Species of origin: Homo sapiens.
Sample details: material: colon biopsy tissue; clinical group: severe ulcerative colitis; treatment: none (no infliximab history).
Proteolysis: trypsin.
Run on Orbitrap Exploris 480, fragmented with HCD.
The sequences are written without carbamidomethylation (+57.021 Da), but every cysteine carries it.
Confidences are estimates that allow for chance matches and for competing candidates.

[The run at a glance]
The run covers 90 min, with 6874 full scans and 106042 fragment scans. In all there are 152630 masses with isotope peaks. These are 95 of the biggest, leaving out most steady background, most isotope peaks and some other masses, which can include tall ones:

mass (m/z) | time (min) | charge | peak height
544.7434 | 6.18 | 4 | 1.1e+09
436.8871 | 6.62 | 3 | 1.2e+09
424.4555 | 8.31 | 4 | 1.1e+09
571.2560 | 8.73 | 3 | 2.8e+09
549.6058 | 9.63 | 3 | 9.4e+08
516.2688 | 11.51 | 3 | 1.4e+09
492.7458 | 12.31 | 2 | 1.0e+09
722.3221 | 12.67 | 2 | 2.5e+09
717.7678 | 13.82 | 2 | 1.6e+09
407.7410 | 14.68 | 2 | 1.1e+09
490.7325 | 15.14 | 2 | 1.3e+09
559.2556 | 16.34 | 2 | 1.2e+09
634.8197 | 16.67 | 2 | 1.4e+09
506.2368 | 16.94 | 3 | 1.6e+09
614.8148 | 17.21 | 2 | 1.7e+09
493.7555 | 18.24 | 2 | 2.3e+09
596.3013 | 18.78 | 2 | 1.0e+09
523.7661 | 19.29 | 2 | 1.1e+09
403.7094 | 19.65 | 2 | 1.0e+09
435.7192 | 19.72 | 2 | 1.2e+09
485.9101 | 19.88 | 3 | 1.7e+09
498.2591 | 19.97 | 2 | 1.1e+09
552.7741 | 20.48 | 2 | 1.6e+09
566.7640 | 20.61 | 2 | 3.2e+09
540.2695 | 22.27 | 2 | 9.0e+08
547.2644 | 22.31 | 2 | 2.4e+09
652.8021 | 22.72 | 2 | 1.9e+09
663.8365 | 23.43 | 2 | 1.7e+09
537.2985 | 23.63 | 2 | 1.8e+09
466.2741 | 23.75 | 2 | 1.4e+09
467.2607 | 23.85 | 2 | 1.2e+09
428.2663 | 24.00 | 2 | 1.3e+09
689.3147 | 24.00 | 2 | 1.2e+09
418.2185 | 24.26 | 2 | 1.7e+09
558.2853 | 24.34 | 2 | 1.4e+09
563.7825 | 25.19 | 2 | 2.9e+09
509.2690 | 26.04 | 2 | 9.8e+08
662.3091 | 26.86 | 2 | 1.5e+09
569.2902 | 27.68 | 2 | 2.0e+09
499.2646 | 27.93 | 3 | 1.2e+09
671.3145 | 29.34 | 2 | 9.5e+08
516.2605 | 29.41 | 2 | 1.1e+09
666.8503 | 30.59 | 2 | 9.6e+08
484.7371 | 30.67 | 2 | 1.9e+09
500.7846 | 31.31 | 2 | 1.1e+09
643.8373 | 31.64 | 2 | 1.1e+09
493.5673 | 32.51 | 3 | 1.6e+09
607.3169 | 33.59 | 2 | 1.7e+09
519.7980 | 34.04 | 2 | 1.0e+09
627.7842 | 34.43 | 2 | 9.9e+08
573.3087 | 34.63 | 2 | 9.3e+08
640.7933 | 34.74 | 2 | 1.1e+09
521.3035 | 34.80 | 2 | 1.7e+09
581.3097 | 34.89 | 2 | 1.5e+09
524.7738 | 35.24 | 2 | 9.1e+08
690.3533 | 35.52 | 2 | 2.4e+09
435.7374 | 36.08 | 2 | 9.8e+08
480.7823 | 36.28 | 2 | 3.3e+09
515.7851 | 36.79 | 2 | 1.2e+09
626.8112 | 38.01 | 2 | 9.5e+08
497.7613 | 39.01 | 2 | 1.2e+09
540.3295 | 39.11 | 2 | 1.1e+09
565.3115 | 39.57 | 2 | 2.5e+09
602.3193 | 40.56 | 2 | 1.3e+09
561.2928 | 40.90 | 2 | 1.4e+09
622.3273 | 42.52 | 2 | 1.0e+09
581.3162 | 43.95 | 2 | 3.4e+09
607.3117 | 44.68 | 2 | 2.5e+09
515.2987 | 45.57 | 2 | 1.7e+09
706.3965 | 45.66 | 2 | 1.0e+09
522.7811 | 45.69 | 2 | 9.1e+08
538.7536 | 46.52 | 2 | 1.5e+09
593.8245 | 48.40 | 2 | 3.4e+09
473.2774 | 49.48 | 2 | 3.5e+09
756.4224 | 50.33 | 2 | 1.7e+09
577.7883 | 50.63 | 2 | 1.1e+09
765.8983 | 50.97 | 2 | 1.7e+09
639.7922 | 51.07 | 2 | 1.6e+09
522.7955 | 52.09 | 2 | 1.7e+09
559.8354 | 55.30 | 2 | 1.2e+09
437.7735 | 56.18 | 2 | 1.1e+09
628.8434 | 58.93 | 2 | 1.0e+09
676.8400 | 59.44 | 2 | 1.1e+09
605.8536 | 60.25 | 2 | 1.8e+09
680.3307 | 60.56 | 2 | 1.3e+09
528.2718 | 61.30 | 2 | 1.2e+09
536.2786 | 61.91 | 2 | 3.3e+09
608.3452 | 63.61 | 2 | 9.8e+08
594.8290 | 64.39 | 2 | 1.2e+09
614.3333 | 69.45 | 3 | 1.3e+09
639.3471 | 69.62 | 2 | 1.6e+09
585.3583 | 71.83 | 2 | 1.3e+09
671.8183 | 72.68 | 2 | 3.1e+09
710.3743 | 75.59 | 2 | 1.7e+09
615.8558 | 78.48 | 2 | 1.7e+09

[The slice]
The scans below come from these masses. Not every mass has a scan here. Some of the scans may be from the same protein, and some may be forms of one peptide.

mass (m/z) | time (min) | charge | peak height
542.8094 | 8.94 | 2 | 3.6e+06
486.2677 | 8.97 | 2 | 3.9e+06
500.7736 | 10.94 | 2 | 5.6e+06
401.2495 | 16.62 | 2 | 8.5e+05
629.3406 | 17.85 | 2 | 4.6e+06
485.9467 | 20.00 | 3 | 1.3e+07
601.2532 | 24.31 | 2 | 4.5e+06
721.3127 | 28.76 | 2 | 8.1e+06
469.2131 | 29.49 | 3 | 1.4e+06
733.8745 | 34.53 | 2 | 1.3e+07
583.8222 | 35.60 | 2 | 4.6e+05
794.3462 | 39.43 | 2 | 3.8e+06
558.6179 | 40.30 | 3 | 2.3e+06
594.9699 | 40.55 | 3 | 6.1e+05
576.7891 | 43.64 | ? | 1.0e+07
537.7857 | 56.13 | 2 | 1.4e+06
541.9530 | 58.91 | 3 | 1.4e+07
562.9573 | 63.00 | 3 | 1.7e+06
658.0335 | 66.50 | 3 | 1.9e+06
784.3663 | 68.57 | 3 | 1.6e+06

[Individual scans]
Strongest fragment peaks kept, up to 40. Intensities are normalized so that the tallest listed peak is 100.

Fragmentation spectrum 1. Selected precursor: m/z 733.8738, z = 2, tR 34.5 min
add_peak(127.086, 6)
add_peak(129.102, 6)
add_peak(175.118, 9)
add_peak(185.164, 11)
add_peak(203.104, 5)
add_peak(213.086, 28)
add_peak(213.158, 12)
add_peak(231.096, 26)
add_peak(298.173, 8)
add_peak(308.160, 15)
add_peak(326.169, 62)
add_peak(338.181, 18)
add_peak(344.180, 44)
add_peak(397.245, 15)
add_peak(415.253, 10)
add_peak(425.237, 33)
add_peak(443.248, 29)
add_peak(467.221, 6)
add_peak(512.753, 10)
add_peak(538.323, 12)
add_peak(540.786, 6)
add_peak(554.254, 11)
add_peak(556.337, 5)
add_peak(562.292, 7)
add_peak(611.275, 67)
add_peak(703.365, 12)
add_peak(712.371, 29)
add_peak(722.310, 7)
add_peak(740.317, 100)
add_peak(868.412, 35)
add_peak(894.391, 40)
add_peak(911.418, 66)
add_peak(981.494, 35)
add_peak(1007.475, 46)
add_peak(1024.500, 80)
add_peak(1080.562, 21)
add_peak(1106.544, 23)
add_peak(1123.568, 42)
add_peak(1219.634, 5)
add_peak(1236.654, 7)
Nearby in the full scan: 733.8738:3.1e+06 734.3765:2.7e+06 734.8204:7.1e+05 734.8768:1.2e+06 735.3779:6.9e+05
Match: ETIVLK[Carbamyl]EGSEYR
Assignment confidence: probable
Source protein: Rho GDP-dissociation inhibitor 2 (ARHGDIB, P52566)
Peaks accounted for:
m/z 175.118: y1
m/z 185.164: int(IV-28)
m/z 203.104: a2
m/z 213.086: b2-18
m/z 213.158: int(IV)
m/z 231.096: b2
m/z 326.169: b3-18
m/z 338.181: y2
m/z 344.180: b3
m/z 415.253: a4
m/z 425.237: b4-18
m/z 443.248: b4
m/z 467.221: y3
m/z 512.753: y8(2+)
m/z 538.323: b5-18
m/z 554.254: y4
m/z 556.337: b5
m/z 562.292: y9(2+)
m/z 611.275: y5
m/z 722.310: y6-18
m/z 740.317: y6
m/z 894.391: y7-17
m/z 911.418: y7
m/z 1007.475: y8-17
m/z 1024.500: y8
m/z 1106.544: y9-17
m/z 1123.568: y9
m/z 1219.634: y10-17
m/z 1236.654: y10

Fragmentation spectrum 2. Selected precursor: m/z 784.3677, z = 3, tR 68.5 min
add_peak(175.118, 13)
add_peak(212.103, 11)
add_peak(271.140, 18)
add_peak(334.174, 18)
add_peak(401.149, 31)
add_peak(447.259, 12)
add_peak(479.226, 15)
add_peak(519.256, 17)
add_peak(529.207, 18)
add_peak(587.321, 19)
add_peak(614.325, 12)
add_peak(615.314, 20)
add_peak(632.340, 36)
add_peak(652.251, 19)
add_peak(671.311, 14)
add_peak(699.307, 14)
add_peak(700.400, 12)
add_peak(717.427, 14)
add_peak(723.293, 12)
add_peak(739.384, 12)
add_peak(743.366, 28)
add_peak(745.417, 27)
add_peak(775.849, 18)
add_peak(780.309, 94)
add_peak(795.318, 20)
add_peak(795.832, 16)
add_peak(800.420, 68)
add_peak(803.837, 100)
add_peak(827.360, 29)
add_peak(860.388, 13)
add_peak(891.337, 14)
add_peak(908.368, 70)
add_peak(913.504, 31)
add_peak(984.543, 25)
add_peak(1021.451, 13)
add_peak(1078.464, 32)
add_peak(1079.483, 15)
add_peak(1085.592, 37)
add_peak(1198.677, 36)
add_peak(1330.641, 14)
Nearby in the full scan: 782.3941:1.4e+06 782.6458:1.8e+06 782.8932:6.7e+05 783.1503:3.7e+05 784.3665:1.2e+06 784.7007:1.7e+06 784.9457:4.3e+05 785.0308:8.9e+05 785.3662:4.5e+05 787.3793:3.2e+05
Match: IGQGYIIPGMDQGLQGACMGER
Assignment confidence: probable
Source protein: Peptidyl-prolyl cis-trans isomerase FKBP10 (FKBP10, Q96AY3)
Peaks accounted for:
m/z 175.118: y1
m/z 334.174: int(GYI)
m/z 401.149: int(PGMD)
m/z 447.259: int(GYII)
m/z 519.256: b5
m/z 529.207: int(PGMDQ)
m/z 614.325: b6-18
m/z 615.314: b6-17
m/z 632.340: b6
m/z 652.251: y5
m/z 717.427: a7
m/z 723.293: y6
m/z 745.417: b7
m/z 780.309: y7
m/z 795.318: y15-17(2+)
m/z 803.837: y15(2+)
m/z 860.388: y16(2+)
m/z 891.337: y8-17
m/z 908.368: y8
m/z 1021.451: y9
m/z 1078.464: y10
m/z 1330.641: b13

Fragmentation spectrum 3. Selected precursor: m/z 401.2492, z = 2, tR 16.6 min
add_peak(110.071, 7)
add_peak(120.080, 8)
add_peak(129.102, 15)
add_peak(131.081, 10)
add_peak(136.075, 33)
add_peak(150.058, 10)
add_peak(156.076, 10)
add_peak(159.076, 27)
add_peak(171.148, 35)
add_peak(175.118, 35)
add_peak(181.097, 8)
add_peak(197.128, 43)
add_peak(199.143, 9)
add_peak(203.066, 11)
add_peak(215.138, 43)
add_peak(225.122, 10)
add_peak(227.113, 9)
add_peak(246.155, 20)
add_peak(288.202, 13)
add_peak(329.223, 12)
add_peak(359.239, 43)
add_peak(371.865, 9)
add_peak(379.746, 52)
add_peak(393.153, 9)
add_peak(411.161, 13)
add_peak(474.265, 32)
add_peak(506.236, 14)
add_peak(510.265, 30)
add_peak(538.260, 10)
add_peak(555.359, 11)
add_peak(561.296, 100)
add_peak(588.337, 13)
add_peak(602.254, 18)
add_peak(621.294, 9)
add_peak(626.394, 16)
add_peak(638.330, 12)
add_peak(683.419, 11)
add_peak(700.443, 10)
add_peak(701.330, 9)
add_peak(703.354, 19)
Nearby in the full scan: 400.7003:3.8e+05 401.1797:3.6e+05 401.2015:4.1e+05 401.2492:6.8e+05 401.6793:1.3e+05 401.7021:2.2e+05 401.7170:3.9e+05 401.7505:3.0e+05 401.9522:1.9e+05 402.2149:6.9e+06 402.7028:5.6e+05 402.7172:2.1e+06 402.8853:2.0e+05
Match: TGAK[Carbamyl]LLR
Assignment confidence: probable
Source protein: Proteasome subunit beta type-10 (PSMB10, P40306)
Peaks accounted for:
m/z 131.081: a2
m/z 159.076: b2
m/z 175.118: y1
m/z 288.202: y2
m/z 555.359: y4-17
m/z 626.394: y5-17
m/z 683.419: y6-17
m/z 700.443: y6

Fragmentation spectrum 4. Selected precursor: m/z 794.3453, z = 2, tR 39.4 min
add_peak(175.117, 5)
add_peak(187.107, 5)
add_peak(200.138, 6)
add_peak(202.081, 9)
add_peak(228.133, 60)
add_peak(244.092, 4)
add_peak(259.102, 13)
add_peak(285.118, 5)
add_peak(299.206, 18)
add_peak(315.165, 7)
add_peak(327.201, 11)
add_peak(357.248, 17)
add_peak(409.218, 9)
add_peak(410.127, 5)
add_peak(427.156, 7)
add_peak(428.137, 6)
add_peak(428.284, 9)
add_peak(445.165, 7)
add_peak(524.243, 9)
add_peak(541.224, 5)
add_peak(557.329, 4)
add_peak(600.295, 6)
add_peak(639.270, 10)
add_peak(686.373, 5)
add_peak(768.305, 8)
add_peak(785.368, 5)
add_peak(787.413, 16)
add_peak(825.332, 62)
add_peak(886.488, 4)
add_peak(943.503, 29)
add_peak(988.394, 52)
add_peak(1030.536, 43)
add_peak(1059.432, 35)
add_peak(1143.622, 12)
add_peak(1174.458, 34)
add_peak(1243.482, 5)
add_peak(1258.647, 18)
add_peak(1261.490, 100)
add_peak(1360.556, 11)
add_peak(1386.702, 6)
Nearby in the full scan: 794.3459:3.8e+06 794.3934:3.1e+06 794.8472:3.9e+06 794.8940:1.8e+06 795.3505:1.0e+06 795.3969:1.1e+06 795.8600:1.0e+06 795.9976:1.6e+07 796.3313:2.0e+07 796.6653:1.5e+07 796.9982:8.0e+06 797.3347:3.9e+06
Match: GGLVSDAYGEDDFSR
Assignment confidence: secure
Source protein: SAP30-binding protein (SAP30BP, Q9UHR5)
Peaks accounted for:
m/z 175.117: y1
m/z 187.107: int(VS)
m/z 200.138: a3
m/z 228.133: b3
m/z 299.206: a4
m/z 327.201: b4
m/z 409.218: y3
m/z 524.243: y4
m/z 600.295: b7
m/z 639.270: y5
m/z 768.305: y6
m/z 825.332: y7
m/z 988.394: y8
m/z 1059.432: y9
m/z 1174.458: y10
m/z 1243.482: y11-18
m/z 1261.490: y11
m/z 1360.556: y12

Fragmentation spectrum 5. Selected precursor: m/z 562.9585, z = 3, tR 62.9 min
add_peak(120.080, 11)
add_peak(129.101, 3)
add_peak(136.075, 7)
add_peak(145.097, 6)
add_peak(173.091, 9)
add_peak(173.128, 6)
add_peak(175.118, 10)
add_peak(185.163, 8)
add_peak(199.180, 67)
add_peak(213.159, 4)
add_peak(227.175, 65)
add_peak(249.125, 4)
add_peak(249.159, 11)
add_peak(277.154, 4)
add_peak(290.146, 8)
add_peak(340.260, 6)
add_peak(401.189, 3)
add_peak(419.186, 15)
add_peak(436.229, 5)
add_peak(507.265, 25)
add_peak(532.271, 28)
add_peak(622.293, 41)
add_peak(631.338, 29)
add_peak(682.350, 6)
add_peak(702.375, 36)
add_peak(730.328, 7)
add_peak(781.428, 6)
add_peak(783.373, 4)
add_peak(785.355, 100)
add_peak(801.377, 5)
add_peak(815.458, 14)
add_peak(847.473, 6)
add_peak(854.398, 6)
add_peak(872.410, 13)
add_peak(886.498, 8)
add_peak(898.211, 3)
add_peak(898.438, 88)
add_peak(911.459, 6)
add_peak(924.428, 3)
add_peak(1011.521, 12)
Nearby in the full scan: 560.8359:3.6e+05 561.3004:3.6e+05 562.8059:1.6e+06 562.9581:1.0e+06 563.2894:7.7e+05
Match: TALGSGQDAALAVLEDR
Assignment confidence: secure
Source protein: Proteasome subunit beta type-10 (PSMB10, P40306)
Peaks accounted for:
m/z 145.097: a2
m/z 173.091: b2
m/z 175.118: y1
m/z 290.146: y2
m/z 419.186: y3
m/z 532.271: y4
m/z 631.338: y5
m/z 702.375: y6
m/z 730.328: b8
m/z 801.377: b9
m/z 815.458: y7
m/z 854.398: b10-18
m/z 872.410: b10
m/z 886.498: y8

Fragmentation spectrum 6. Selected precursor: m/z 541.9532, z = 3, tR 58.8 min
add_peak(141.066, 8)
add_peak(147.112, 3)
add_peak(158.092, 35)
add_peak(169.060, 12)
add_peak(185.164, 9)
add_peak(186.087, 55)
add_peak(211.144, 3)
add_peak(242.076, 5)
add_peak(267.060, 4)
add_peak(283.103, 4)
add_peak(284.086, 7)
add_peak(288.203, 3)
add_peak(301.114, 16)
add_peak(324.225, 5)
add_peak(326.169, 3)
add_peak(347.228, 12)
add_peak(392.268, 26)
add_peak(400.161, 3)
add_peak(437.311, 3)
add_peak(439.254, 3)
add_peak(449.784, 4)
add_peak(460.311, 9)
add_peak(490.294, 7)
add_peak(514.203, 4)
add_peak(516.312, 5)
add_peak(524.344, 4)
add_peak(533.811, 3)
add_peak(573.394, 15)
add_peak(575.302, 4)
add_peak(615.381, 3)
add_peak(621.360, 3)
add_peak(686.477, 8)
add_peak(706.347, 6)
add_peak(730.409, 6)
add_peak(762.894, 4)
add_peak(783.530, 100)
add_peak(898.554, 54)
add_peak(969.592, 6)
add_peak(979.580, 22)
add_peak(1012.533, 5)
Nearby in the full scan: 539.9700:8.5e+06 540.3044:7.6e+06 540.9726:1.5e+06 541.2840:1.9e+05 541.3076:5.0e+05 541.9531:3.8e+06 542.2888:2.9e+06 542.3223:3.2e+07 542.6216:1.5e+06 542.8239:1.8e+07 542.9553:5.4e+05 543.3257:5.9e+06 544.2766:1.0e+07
Match: VIDFHNPADVVEIR
Assignment confidence: secure
Source protein: Peptidyl-prolyl cis-trans isomerase FKBP10 (FKBP10, Q96AY3)
Peaks accounted for:
m/z 158.092: y1-17
m/z 185.164: a2
m/z 288.203: y2
m/z 516.312: y4
m/z 575.302: y10(2+)
m/z 615.381: y5
m/z 706.347: y12(2+)
m/z 730.409: y6
m/z 762.894: y13(2+)
m/z 1012.533: y9

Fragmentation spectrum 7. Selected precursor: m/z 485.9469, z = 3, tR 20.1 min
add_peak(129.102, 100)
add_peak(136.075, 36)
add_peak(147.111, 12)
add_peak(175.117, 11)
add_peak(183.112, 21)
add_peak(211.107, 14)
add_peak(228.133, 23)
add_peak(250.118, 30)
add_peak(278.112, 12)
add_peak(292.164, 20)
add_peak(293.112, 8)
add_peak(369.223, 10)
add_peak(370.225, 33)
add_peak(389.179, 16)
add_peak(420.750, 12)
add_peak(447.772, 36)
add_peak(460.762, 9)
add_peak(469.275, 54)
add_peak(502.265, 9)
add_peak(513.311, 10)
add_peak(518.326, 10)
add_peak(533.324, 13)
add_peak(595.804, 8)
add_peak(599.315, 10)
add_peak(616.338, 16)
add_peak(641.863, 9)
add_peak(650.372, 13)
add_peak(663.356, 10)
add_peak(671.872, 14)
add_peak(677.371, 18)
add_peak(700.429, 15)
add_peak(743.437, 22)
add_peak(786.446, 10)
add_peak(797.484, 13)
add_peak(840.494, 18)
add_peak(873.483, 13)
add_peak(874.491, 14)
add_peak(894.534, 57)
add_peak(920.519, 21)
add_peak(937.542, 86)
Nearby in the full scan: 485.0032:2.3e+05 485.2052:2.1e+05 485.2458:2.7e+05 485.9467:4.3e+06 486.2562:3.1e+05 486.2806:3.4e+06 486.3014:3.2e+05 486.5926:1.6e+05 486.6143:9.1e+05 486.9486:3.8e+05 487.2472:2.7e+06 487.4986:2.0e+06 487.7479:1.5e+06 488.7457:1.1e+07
Match: LNYKPPPQK[Carbamyl]SLK
Assignment confidence: favoured
Source protein: Rho GDP-dissociation inhibitor 2 (ARHGDIB, P52566), if the peptide is right
Peaks accounted for:
m/z 129.102: y1-18
m/z 136.075: imm. Y
m/z 147.111: y1
m/z 211.107: b2-17
m/z 228.133: b2
m/z 250.118: int(NY-28)
m/z 278.112: int(NY)
m/z 292.164: int(YK)
m/z 420.750: y7(2+)
m/z 460.762: b8-18(2+)
m/z 469.275: y8(2+)
m/z 502.265: b4-17
m/z 518.326: y4
m/z 533.324: y9(2+)
m/z 599.315: b5-17
m/z 616.338: b5
m/z 663.356: y11-17(2+)
m/z 671.872: y11(2+)
m/z 743.437: y6
m/z 840.494: y7
m/z 920.519: y8-17
m/z 937.542: y8

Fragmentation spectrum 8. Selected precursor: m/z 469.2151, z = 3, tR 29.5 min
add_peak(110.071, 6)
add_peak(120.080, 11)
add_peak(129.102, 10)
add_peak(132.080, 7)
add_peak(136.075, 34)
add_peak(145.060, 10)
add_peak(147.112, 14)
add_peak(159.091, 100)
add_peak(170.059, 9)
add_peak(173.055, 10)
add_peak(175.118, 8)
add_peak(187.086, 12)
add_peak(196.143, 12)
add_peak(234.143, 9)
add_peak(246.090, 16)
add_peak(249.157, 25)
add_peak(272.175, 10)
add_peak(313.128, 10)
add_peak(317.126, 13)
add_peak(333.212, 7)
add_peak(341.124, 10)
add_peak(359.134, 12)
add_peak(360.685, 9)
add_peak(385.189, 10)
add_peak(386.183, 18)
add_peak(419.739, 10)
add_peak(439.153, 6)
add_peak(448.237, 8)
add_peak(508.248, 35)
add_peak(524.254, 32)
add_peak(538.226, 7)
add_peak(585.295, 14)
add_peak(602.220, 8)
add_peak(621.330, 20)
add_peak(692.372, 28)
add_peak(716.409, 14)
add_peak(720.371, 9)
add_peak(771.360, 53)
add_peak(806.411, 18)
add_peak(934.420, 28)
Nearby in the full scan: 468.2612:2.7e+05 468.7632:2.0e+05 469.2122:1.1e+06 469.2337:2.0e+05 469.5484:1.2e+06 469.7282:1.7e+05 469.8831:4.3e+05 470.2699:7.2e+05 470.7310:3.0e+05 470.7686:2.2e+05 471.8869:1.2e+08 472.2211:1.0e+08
Match: DGWLYGEHDVSK
Assignment confidence: secure
Source protein: BAR/IMD domain-containing adapter protein 2-like 1 (BAIAP2L1, Q9UHR4)
Peaks accounted for:
m/z 110.071: imm. H
m/z 129.102: y1-18
m/z 136.075: imm. Y
m/z 145.060: a2
m/z 147.112: y1
m/z 159.091: imm. W
m/z 173.055: b2
m/z 234.143: y2
m/z 333.212: y3
m/z 341.124: b3-18
m/z 359.134: b3
m/z 386.183: y7(2+)
m/z 439.153: int(GEHD)
m/z 448.237: y4
m/z 524.254: y9(2+)
m/z 585.295: y5
m/z 771.360: y7
m/z 934.420: y8
Probably mixed in: MNALFEGR (2+), giving y1 175.118, b2 246.090, b3 317.126, y4 508.248, y5 621.330, y6 692.372, y7 806.411

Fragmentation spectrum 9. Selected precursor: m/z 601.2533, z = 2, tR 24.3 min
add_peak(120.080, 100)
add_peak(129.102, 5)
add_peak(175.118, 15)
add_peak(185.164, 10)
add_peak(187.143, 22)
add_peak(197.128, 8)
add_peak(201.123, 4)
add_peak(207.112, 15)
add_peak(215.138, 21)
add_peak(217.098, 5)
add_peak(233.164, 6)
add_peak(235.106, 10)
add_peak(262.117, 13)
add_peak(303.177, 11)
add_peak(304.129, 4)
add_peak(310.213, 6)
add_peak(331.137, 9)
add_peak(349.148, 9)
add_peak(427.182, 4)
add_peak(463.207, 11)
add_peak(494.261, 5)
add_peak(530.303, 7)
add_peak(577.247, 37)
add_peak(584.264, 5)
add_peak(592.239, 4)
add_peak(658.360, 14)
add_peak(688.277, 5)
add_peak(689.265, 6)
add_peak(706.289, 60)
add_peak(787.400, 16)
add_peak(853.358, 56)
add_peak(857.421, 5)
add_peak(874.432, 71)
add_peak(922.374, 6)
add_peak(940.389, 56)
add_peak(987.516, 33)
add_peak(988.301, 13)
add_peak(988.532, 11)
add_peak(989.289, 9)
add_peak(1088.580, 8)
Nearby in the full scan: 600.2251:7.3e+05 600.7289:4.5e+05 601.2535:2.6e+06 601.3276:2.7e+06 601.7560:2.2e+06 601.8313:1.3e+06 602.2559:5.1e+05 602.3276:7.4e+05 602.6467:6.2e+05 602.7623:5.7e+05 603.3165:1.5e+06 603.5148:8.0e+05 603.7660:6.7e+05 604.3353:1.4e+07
Match: GGFSFENCQR
Assignment confidence: secure
Source protein: Proteasome subunit beta type-10 (PSMB10, P40306)
Peaks accounted for:
m/z 120.080: imm. F
m/z 175.118: y1
m/z 207.112: int(FS-28)
m/z 235.106: int(FS)
m/z 262.117: b3
m/z 303.177: y2
m/z 331.137: b4-18
m/z 349.148: b4
m/z 427.182: y6(2+)
m/z 463.207: y3
m/z 577.247: y4
m/z 688.277: y5-18
m/z 689.265: y5-17
m/z 706.289: y5
m/z 853.358: y6
m/z 922.374: y7-18
m/z 940.389: y7
Probably mixed in: LTISEQNIQR (2+), giving b2 215.138, y4 530.303, y5 658.360, y6 787.400, y7 874.432, y8 987.516

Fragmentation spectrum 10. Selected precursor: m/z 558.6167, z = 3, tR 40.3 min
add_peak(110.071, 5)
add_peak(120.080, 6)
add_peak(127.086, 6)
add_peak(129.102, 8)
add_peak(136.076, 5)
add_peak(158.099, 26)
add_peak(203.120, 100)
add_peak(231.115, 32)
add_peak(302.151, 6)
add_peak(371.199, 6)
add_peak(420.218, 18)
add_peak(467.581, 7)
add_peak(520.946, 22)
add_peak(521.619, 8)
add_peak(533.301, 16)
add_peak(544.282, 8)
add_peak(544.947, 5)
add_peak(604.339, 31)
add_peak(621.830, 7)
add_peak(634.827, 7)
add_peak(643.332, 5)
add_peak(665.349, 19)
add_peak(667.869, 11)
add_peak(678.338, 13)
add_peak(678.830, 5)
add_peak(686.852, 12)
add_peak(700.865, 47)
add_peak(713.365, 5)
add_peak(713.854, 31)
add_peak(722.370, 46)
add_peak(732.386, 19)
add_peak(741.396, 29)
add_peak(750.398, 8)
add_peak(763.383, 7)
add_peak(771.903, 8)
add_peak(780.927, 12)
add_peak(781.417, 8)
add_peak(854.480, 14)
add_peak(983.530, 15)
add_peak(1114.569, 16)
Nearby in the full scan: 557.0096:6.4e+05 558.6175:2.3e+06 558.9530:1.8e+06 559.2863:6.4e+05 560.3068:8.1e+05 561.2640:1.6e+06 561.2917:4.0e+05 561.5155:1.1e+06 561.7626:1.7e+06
Match: MVASK[Carbamyl]MELHALSTGR
Assignment confidence: probable
Source protein: Proteasome subunit beta type-10 (PSMB10, P40306)
Peaks accounted for:
m/z 110.071: imm. H
m/z 203.120: a2
m/z 231.115: b2
m/z 302.151: b3
m/z 371.199: y7(2+)
m/z 420.218: y4
m/z 533.301: y5
m/z 604.339: y6
m/z 634.827: y11-17(2+)
m/z 643.332: y11(2+)
m/z 678.338: y12-17(2+)
m/z 686.852: y12(2+)
m/z 713.365: y13-18(2+)
m/z 713.854: y13-17(2+)
m/z 722.370: y13(2+)
m/z 741.396: y7
m/z 763.383: y14-17(2+)
m/z 771.903: y14(2+)
m/z 854.480: y8
m/z 983.530: y9
m/z 1114.569: y10

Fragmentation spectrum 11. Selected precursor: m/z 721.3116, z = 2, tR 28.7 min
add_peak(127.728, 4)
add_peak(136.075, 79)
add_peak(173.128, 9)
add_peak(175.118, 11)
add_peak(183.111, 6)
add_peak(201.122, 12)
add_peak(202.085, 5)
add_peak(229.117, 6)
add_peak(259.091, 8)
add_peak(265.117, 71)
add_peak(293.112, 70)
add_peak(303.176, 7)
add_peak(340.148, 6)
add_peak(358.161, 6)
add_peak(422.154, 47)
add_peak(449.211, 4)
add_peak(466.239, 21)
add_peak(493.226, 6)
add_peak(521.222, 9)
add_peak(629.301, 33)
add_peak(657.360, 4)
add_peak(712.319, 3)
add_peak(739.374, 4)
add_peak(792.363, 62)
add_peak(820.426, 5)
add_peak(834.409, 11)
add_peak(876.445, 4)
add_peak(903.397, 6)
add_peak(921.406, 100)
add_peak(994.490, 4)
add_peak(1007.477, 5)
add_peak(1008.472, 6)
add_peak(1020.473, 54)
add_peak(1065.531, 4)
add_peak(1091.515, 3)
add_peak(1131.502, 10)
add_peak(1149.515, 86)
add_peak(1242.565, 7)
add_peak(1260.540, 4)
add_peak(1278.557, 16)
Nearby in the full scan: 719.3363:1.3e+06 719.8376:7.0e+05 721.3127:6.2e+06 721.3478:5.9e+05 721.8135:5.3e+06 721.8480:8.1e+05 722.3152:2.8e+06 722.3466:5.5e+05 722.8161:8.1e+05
Match: YEEVEYYYQR
Assignment confidence: secure
Source protein: Kinesin light chain 1 (KLC1, Q07866)
Peaks accounted for:
m/z 136.075: imm. Y
m/z 175.118: y1
m/z 201.122: int(EV-28)
m/z 229.117: int(EV)
m/z 259.091: int(EE)
m/z 265.117: a2
m/z 293.112: b2
m/z 303.176: y2
m/z 340.148: int(EEV-18)
m/z 358.161: int(EEV)
m/z 422.154: b3
m/z 449.211: y3-17
m/z 466.239: y3
m/z 493.226: a4
m/z 521.222: b4
m/z 629.301: y4
m/z 792.363: y5
m/z 903.397: y6-18
m/z 921.406: y6
m/z 1020.473: y7
m/z 1131.502: y8-18
m/z 1149.515: y8
m/z 1260.540: y9-18
m/z 1278.557: y9

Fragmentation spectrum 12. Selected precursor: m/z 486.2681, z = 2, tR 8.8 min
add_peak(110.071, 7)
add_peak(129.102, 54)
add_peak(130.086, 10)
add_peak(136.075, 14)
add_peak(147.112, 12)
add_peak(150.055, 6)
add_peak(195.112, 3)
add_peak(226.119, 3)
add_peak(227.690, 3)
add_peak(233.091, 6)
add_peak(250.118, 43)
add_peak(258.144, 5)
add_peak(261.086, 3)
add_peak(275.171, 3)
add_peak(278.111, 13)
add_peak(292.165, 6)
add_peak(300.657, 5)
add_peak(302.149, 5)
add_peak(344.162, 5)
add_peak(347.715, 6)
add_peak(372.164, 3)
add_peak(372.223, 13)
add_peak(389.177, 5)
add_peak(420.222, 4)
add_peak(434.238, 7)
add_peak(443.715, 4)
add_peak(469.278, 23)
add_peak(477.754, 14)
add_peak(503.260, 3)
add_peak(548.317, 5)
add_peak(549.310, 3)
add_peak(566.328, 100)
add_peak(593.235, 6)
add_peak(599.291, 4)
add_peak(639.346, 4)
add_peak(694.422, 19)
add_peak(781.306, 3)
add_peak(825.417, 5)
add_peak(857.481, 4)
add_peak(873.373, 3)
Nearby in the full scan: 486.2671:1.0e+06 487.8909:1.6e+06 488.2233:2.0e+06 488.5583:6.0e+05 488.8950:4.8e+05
Match: NYKPPPQK
Assignment confidence: secure
Source protein: Rho GDP-dissociation inhibitor 2 (ARHGDIB, P52566)
Peaks accounted for:
m/z 129.102: y1-18
m/z 130.086: y1-17
m/z 136.075: imm. Y
m/z 147.112: y1
m/z 195.112: int(PP)
m/z 226.119: int(PQ)
m/z 250.118: a2
m/z 258.144: y2-17
m/z 261.086: b2-17
m/z 275.171: y2
m/z 278.111: b2
m/z 292.165: int(YK)
m/z 300.657: b5(2+)
m/z 347.715: y6(2+)
m/z 372.223: y3
m/z 389.177: b3-17
m/z 420.222: int(PPPQ)
m/z 469.278: y4
m/z 477.754: p-17(2+)
m/z 503.260: b4
m/z 549.310: y5-17
m/z 566.328: y5
m/z 694.422: y6
m/z 825.417: b7
m/z 857.481: y7

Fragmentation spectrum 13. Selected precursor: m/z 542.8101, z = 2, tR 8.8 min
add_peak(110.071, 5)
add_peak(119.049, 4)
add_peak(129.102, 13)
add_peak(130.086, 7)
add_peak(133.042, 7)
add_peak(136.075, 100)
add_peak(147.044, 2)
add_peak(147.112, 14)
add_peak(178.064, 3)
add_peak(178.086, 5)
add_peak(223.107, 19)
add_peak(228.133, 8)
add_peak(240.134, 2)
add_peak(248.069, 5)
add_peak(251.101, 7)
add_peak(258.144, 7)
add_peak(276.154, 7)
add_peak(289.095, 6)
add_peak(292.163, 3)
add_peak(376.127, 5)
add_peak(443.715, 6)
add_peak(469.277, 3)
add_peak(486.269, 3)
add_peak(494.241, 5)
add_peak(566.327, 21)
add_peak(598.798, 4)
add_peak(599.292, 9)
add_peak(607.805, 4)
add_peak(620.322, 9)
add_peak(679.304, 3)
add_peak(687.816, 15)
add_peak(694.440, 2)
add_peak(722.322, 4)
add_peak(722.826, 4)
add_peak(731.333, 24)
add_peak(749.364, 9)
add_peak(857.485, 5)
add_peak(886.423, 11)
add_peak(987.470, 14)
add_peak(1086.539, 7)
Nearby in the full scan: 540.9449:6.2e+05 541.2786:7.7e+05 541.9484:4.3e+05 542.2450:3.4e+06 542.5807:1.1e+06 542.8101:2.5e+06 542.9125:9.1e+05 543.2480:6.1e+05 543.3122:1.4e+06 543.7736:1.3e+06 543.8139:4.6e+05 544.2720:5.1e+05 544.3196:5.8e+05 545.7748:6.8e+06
Against scan 12, the neutral mass is about 113.08 Da heavier. Recurring here: scan 12's y1, y4, y5 and y7.
Match: LNYKPPPQK
Assignment confidence: secure
Source protein: Rho GDP-dissociation inhibitor 2 (ARHGDIB, P52566)
Peaks accounted for:
m/z 129.102: y1-18
m/z 130.086: y1-17
m/z 136.075: imm. Y
m/z 147.112: y1
m/z 228.133: b2
m/z 258.144: y2-17
m/z 292.163: int(YK)
m/z 469.277: y4
m/z 486.269: y8(2+)
m/z 566.327: y5
m/z 857.485: y7
Probably mixed in: VTHEGSTVEK (2+), giving y2 276.154, y6 620.322, y7 749.364, y8 886.423, y9 987.470

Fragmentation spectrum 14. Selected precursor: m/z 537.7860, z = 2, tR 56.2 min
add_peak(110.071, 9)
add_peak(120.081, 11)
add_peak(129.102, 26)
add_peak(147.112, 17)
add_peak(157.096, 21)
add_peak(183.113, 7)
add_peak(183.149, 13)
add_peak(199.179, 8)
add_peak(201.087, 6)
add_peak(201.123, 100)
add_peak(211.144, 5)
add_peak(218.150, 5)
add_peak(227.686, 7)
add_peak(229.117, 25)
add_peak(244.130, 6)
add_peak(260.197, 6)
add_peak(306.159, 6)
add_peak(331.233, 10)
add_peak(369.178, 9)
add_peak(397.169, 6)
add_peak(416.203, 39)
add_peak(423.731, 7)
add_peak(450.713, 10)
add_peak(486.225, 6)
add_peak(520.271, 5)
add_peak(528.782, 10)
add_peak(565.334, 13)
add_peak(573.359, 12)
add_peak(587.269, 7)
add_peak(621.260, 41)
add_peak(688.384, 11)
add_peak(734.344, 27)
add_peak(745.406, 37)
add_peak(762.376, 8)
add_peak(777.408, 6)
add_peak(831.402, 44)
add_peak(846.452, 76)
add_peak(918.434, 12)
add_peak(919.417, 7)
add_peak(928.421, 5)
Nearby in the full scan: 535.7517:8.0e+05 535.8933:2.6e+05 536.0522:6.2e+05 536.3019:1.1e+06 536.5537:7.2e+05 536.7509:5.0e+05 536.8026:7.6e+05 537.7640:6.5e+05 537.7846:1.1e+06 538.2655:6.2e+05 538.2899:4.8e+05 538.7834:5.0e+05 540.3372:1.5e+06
Match: DLTGDLEALK
Assignment confidence: secure
Source protein: Rho GDP-dissociation inhibitor 2 (ARHGDIB, P52566)
Peaks accounted for:
m/z 129.102: y1-18
m/z 147.112: y1
m/z 201.087: int(EA)
m/z 201.123: a2
m/z 229.117: b2
m/z 260.197: y2
m/z 331.233: y3
m/z 369.178: b4-18
m/z 423.731: y8(2+)
m/z 528.782: p-18(2+)
m/z 573.359: y5
m/z 688.384: y6
m/z 745.406: y7
m/z 846.452: y8

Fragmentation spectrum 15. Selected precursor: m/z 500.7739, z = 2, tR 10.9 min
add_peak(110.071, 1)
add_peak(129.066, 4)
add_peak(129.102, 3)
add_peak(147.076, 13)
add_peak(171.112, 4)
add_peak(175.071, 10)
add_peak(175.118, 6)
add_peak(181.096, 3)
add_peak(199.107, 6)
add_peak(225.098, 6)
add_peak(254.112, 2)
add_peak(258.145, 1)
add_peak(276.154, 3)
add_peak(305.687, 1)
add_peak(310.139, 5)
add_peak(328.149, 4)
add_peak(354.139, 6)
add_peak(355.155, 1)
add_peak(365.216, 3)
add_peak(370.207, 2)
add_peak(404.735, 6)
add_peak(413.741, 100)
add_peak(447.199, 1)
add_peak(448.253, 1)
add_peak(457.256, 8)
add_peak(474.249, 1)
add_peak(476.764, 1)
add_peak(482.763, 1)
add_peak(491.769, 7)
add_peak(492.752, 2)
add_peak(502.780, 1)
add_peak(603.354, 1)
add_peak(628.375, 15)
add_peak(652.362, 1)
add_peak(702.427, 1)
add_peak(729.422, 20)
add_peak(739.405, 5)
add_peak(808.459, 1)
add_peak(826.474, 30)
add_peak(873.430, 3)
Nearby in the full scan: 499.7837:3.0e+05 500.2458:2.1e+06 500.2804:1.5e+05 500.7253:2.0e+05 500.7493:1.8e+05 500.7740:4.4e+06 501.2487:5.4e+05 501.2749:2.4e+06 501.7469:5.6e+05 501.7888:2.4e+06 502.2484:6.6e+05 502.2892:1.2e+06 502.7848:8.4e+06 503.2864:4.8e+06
Match: SSPTEPVKR
Assignment confidence: secure
Source protein: Proteasome subunit beta type-10 (PSMB10, P40306)
Peaks accounted for:
m/z 147.076: a2
m/z 171.112: int(PT-28)
m/z 175.071: b2
m/z 175.118: y1
m/z 181.096: int(PT-18)
m/z 199.107: int(PT)
m/z 254.112: b3-18
m/z 305.687: y5-18(2+)
m/z 310.139: int(PTE-18)
m/z 328.149: int(PTE)
m/z 365.216: y6(2+)
m/z 404.735: y7-18(2+)
m/z 413.741: y7(2+)
m/z 448.253: y8-18(2+)
m/z 457.256: y8(2+)
m/z 491.769: p-18(2+)
m/z 628.375: y5
m/z 652.362: int(PTEPVK)
m/z 729.422: y6
m/z 808.459: y7-18
m/z 826.474: y7

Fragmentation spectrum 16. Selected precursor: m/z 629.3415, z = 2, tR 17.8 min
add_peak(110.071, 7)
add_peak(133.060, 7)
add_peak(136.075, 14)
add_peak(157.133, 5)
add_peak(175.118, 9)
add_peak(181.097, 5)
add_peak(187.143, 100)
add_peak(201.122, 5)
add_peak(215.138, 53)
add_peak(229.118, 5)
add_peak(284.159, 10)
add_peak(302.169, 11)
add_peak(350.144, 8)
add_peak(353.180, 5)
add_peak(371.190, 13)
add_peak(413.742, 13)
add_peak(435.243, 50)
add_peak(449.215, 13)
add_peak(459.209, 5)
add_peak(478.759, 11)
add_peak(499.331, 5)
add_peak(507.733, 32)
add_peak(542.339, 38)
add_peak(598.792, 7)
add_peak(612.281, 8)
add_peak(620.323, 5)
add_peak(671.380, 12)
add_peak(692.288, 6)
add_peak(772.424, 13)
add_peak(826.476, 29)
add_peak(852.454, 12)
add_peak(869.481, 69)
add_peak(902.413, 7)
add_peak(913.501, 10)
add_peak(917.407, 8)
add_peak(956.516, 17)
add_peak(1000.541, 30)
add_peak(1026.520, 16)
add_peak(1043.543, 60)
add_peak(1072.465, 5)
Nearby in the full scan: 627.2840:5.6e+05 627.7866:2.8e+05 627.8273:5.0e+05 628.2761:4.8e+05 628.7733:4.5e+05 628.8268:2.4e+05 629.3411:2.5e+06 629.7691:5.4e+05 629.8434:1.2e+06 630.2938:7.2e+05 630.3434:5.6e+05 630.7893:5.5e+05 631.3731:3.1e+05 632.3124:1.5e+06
Match: TLSSPTEPVK[Carbamyl]R
Assignment confidence: probable
Source protein: Proteasome subunit beta type-10 (PSMB10, P40306)
Peaks accounted for:
m/z 175.118: y1
m/z 187.143: a2
m/z 201.122: int(LS)
m/z 215.138: b2
m/z 284.159: b3-18
m/z 302.169: b3
m/z 371.190: b4-18
m/z 435.243: y7(2+)
m/z 478.759: y8(2+)
m/z 542.339: y4
m/z 671.380: y5
m/z 772.424: y6
m/z 852.454: y7-17
m/z 869.481: y7
m/z 956.516: y8
m/z 1026.520: y9-17
m/z 1043.543: y9

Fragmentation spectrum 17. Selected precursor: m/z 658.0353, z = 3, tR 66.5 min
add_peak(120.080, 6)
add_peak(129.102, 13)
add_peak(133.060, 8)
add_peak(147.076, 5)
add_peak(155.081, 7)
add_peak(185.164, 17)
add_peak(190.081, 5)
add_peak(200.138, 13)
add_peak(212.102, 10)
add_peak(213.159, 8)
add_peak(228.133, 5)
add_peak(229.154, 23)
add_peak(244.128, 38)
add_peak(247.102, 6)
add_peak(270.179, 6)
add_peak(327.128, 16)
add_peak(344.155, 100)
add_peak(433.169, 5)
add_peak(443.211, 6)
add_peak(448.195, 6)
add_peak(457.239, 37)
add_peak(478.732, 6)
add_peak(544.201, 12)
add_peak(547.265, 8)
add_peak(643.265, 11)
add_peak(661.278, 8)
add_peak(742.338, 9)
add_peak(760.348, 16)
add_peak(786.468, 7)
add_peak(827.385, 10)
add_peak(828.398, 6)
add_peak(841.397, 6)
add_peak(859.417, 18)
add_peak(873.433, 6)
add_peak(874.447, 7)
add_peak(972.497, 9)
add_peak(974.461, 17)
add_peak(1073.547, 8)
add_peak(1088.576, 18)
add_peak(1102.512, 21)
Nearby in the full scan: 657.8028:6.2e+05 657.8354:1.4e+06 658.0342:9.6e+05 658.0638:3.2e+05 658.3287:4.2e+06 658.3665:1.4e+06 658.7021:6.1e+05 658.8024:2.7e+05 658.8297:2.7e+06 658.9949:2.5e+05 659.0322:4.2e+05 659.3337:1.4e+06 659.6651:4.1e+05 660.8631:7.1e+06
Match: YHFVPGTTAVLTQTVKPL
Assignment confidence: favoured
Source protein: Proteasome subunit beta type-10 (PSMB10, P40306), if the peptide is right
Peaks accounted for:
m/z 120.080: imm. F
m/z 229.154: y2
m/z 270.179: y5-18(2+)
m/z 443.211: b8-18(2+)
m/z 448.195: b3
m/z 478.732: b9-18(2+)
m/z 547.265: b4
m/z 786.468: y7
m/z 974.461: b9
m/z 1073.547: b10

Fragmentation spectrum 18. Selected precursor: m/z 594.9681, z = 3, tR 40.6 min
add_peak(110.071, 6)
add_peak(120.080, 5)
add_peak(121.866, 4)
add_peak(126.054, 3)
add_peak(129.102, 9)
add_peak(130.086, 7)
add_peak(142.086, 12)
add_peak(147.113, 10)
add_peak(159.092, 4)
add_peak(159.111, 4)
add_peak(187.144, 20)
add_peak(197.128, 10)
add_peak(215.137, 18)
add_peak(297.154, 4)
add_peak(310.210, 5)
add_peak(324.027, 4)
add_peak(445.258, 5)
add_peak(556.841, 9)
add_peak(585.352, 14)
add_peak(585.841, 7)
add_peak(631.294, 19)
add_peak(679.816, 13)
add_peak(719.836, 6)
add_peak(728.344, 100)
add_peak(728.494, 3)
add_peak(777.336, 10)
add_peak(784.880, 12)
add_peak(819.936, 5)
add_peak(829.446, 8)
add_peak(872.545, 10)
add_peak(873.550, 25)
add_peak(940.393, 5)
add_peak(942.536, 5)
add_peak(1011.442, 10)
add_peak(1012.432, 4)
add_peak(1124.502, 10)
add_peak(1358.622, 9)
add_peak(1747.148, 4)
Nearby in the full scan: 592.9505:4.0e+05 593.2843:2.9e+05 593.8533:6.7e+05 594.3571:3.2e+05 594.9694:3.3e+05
Match: ITIPPHLAYGENGTGDK
Assignment confidence: secure
Source protein: Peptidyl-prolyl cis-trans isomerase FKBP10 (FKBP10, Q96AY3)
Peaks accounted for:
m/z 110.071: imm. H
m/z 129.102: y1-18
m/z 130.086: y1-17
m/z 147.113: y1
m/z 187.144: a2
m/z 197.128: b2-18
m/z 215.137: b2
m/z 310.210: b3-18
m/z 631.294: y12(2+)
m/z 679.816: y13(2+)
m/z 719.836: y14-17(2+)
m/z 728.344: y14(2+)
m/z 777.336: y8
m/z 784.880: y15(2+)
m/z 940.393: y9
m/z 1011.442: y10
m/z 1124.502: y11
m/z 1358.622: y13

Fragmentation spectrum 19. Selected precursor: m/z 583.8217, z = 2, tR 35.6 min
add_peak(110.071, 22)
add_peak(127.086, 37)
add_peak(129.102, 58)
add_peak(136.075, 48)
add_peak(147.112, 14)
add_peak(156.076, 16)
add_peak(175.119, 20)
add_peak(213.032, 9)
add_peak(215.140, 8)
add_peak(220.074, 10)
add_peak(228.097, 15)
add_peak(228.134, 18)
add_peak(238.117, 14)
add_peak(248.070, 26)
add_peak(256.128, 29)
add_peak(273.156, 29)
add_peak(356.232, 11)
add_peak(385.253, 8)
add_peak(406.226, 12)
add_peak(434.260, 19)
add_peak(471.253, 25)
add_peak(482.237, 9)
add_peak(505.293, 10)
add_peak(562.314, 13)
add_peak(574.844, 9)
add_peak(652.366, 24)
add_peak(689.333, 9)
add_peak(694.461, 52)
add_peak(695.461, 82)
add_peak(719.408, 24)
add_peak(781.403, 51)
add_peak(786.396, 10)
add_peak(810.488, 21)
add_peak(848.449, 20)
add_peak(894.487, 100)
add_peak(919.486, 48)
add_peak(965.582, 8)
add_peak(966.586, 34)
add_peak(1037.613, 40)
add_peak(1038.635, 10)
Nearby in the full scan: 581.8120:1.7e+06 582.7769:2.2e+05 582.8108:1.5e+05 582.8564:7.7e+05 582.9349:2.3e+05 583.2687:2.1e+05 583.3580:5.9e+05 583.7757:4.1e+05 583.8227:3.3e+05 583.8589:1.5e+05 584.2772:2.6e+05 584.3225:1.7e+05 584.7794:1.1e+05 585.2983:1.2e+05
Match: TK[Carbamyl]IEFVTGTK
Assignment confidence: probable
Source protein: SAP30-binding protein (SAP30BP, Q9UHR5)
Peaks accounted for:
m/z 129.102: y1-18
m/z 147.112: y1
m/z 256.128: b2-17
m/z 273.156: b2
m/z 406.226: y4
m/z 505.293: y5
m/z 652.366: y6
m/z 781.403: y7
m/z 894.487: y8
m/z 919.486: b8

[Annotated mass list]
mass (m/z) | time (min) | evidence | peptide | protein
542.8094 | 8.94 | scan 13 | LNYKPPPQK | ARHGDIB
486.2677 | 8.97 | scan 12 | NYKPPPQK | ARHGDIB
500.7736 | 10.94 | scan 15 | SSPTEPVKR | PSMB10
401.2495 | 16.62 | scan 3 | TGAK[Carbamyl]LLR | PSMB10
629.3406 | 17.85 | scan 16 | TLSSPTEPVK[Carbamyl]R | PSMB10
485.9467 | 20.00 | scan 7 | LNYKPPPQK[Carbamyl]SLK (uncertain) | ARHGDIB, if the peptide is right
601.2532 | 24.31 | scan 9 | GGFSFENCQR | PSMB10
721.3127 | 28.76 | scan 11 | YEEVEYYYQR | KLC1
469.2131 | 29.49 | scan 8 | DGWLYGEHDVSK | BAIAP2L1
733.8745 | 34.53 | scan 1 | ETIVLK[Carbamyl]EGSEYR | ARHGDIB
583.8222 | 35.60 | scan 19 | TK[Carbamyl]IEFVTGTK | SAP30BP
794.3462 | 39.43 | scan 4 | GGLVSDAYGEDDFSR | SAP30BP
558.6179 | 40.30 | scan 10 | MVASK[Carbamyl]MELHALSTGR | PSMB10
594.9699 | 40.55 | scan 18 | ITIPPHLAYGENGTGDK | FKBP10
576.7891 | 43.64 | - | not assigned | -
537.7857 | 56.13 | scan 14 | DLTGDLEALK | ARHGDIB
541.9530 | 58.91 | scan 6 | VIDFHNPADVVEIR | FKBP10
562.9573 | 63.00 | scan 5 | TALGSGQDAALAVLEDR | PSMB10
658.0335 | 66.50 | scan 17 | YHFVPGTTAVLTQTVKPL (uncertain) | PSMB10, if the peptide is right
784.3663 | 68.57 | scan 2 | IGQGYIIPGMDQGLQGACMGER | FKBP10

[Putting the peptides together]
- Scans 1, 12, 13 and 14: 4 peptides of Rho GDP-dissociation inhibitor 2 (ARHGDIB, P52566). These scans cover residues 22-30, 86-95 and 97-108 of its 201 residues. Scan 7 may belong here too.
- Scans 2, 6 and 18: 3 peptides of Peptidyl-prolyl cis-trans isomerase FKBP10 (FKBP10, Q96AY3). These scans cover residues 317-338, 341-357 and 370-383 of its 582 residues.
- Scans 3, 5, 9, 10, 15 and 16: 6 peptides of Proteasome subunit beta type-10 (PSMB10, P40306). These scans cover residues 10-19, 97-111, 164-180 and 220-237 of its 273 residues. Scan 17 may belong here too.
- Scans 4 and 19: 2 peptides of SAP30-binding protein (SAP30BP, Q9UHR5). These scans cover residues 39-53 and 219-228 of its 308 residues.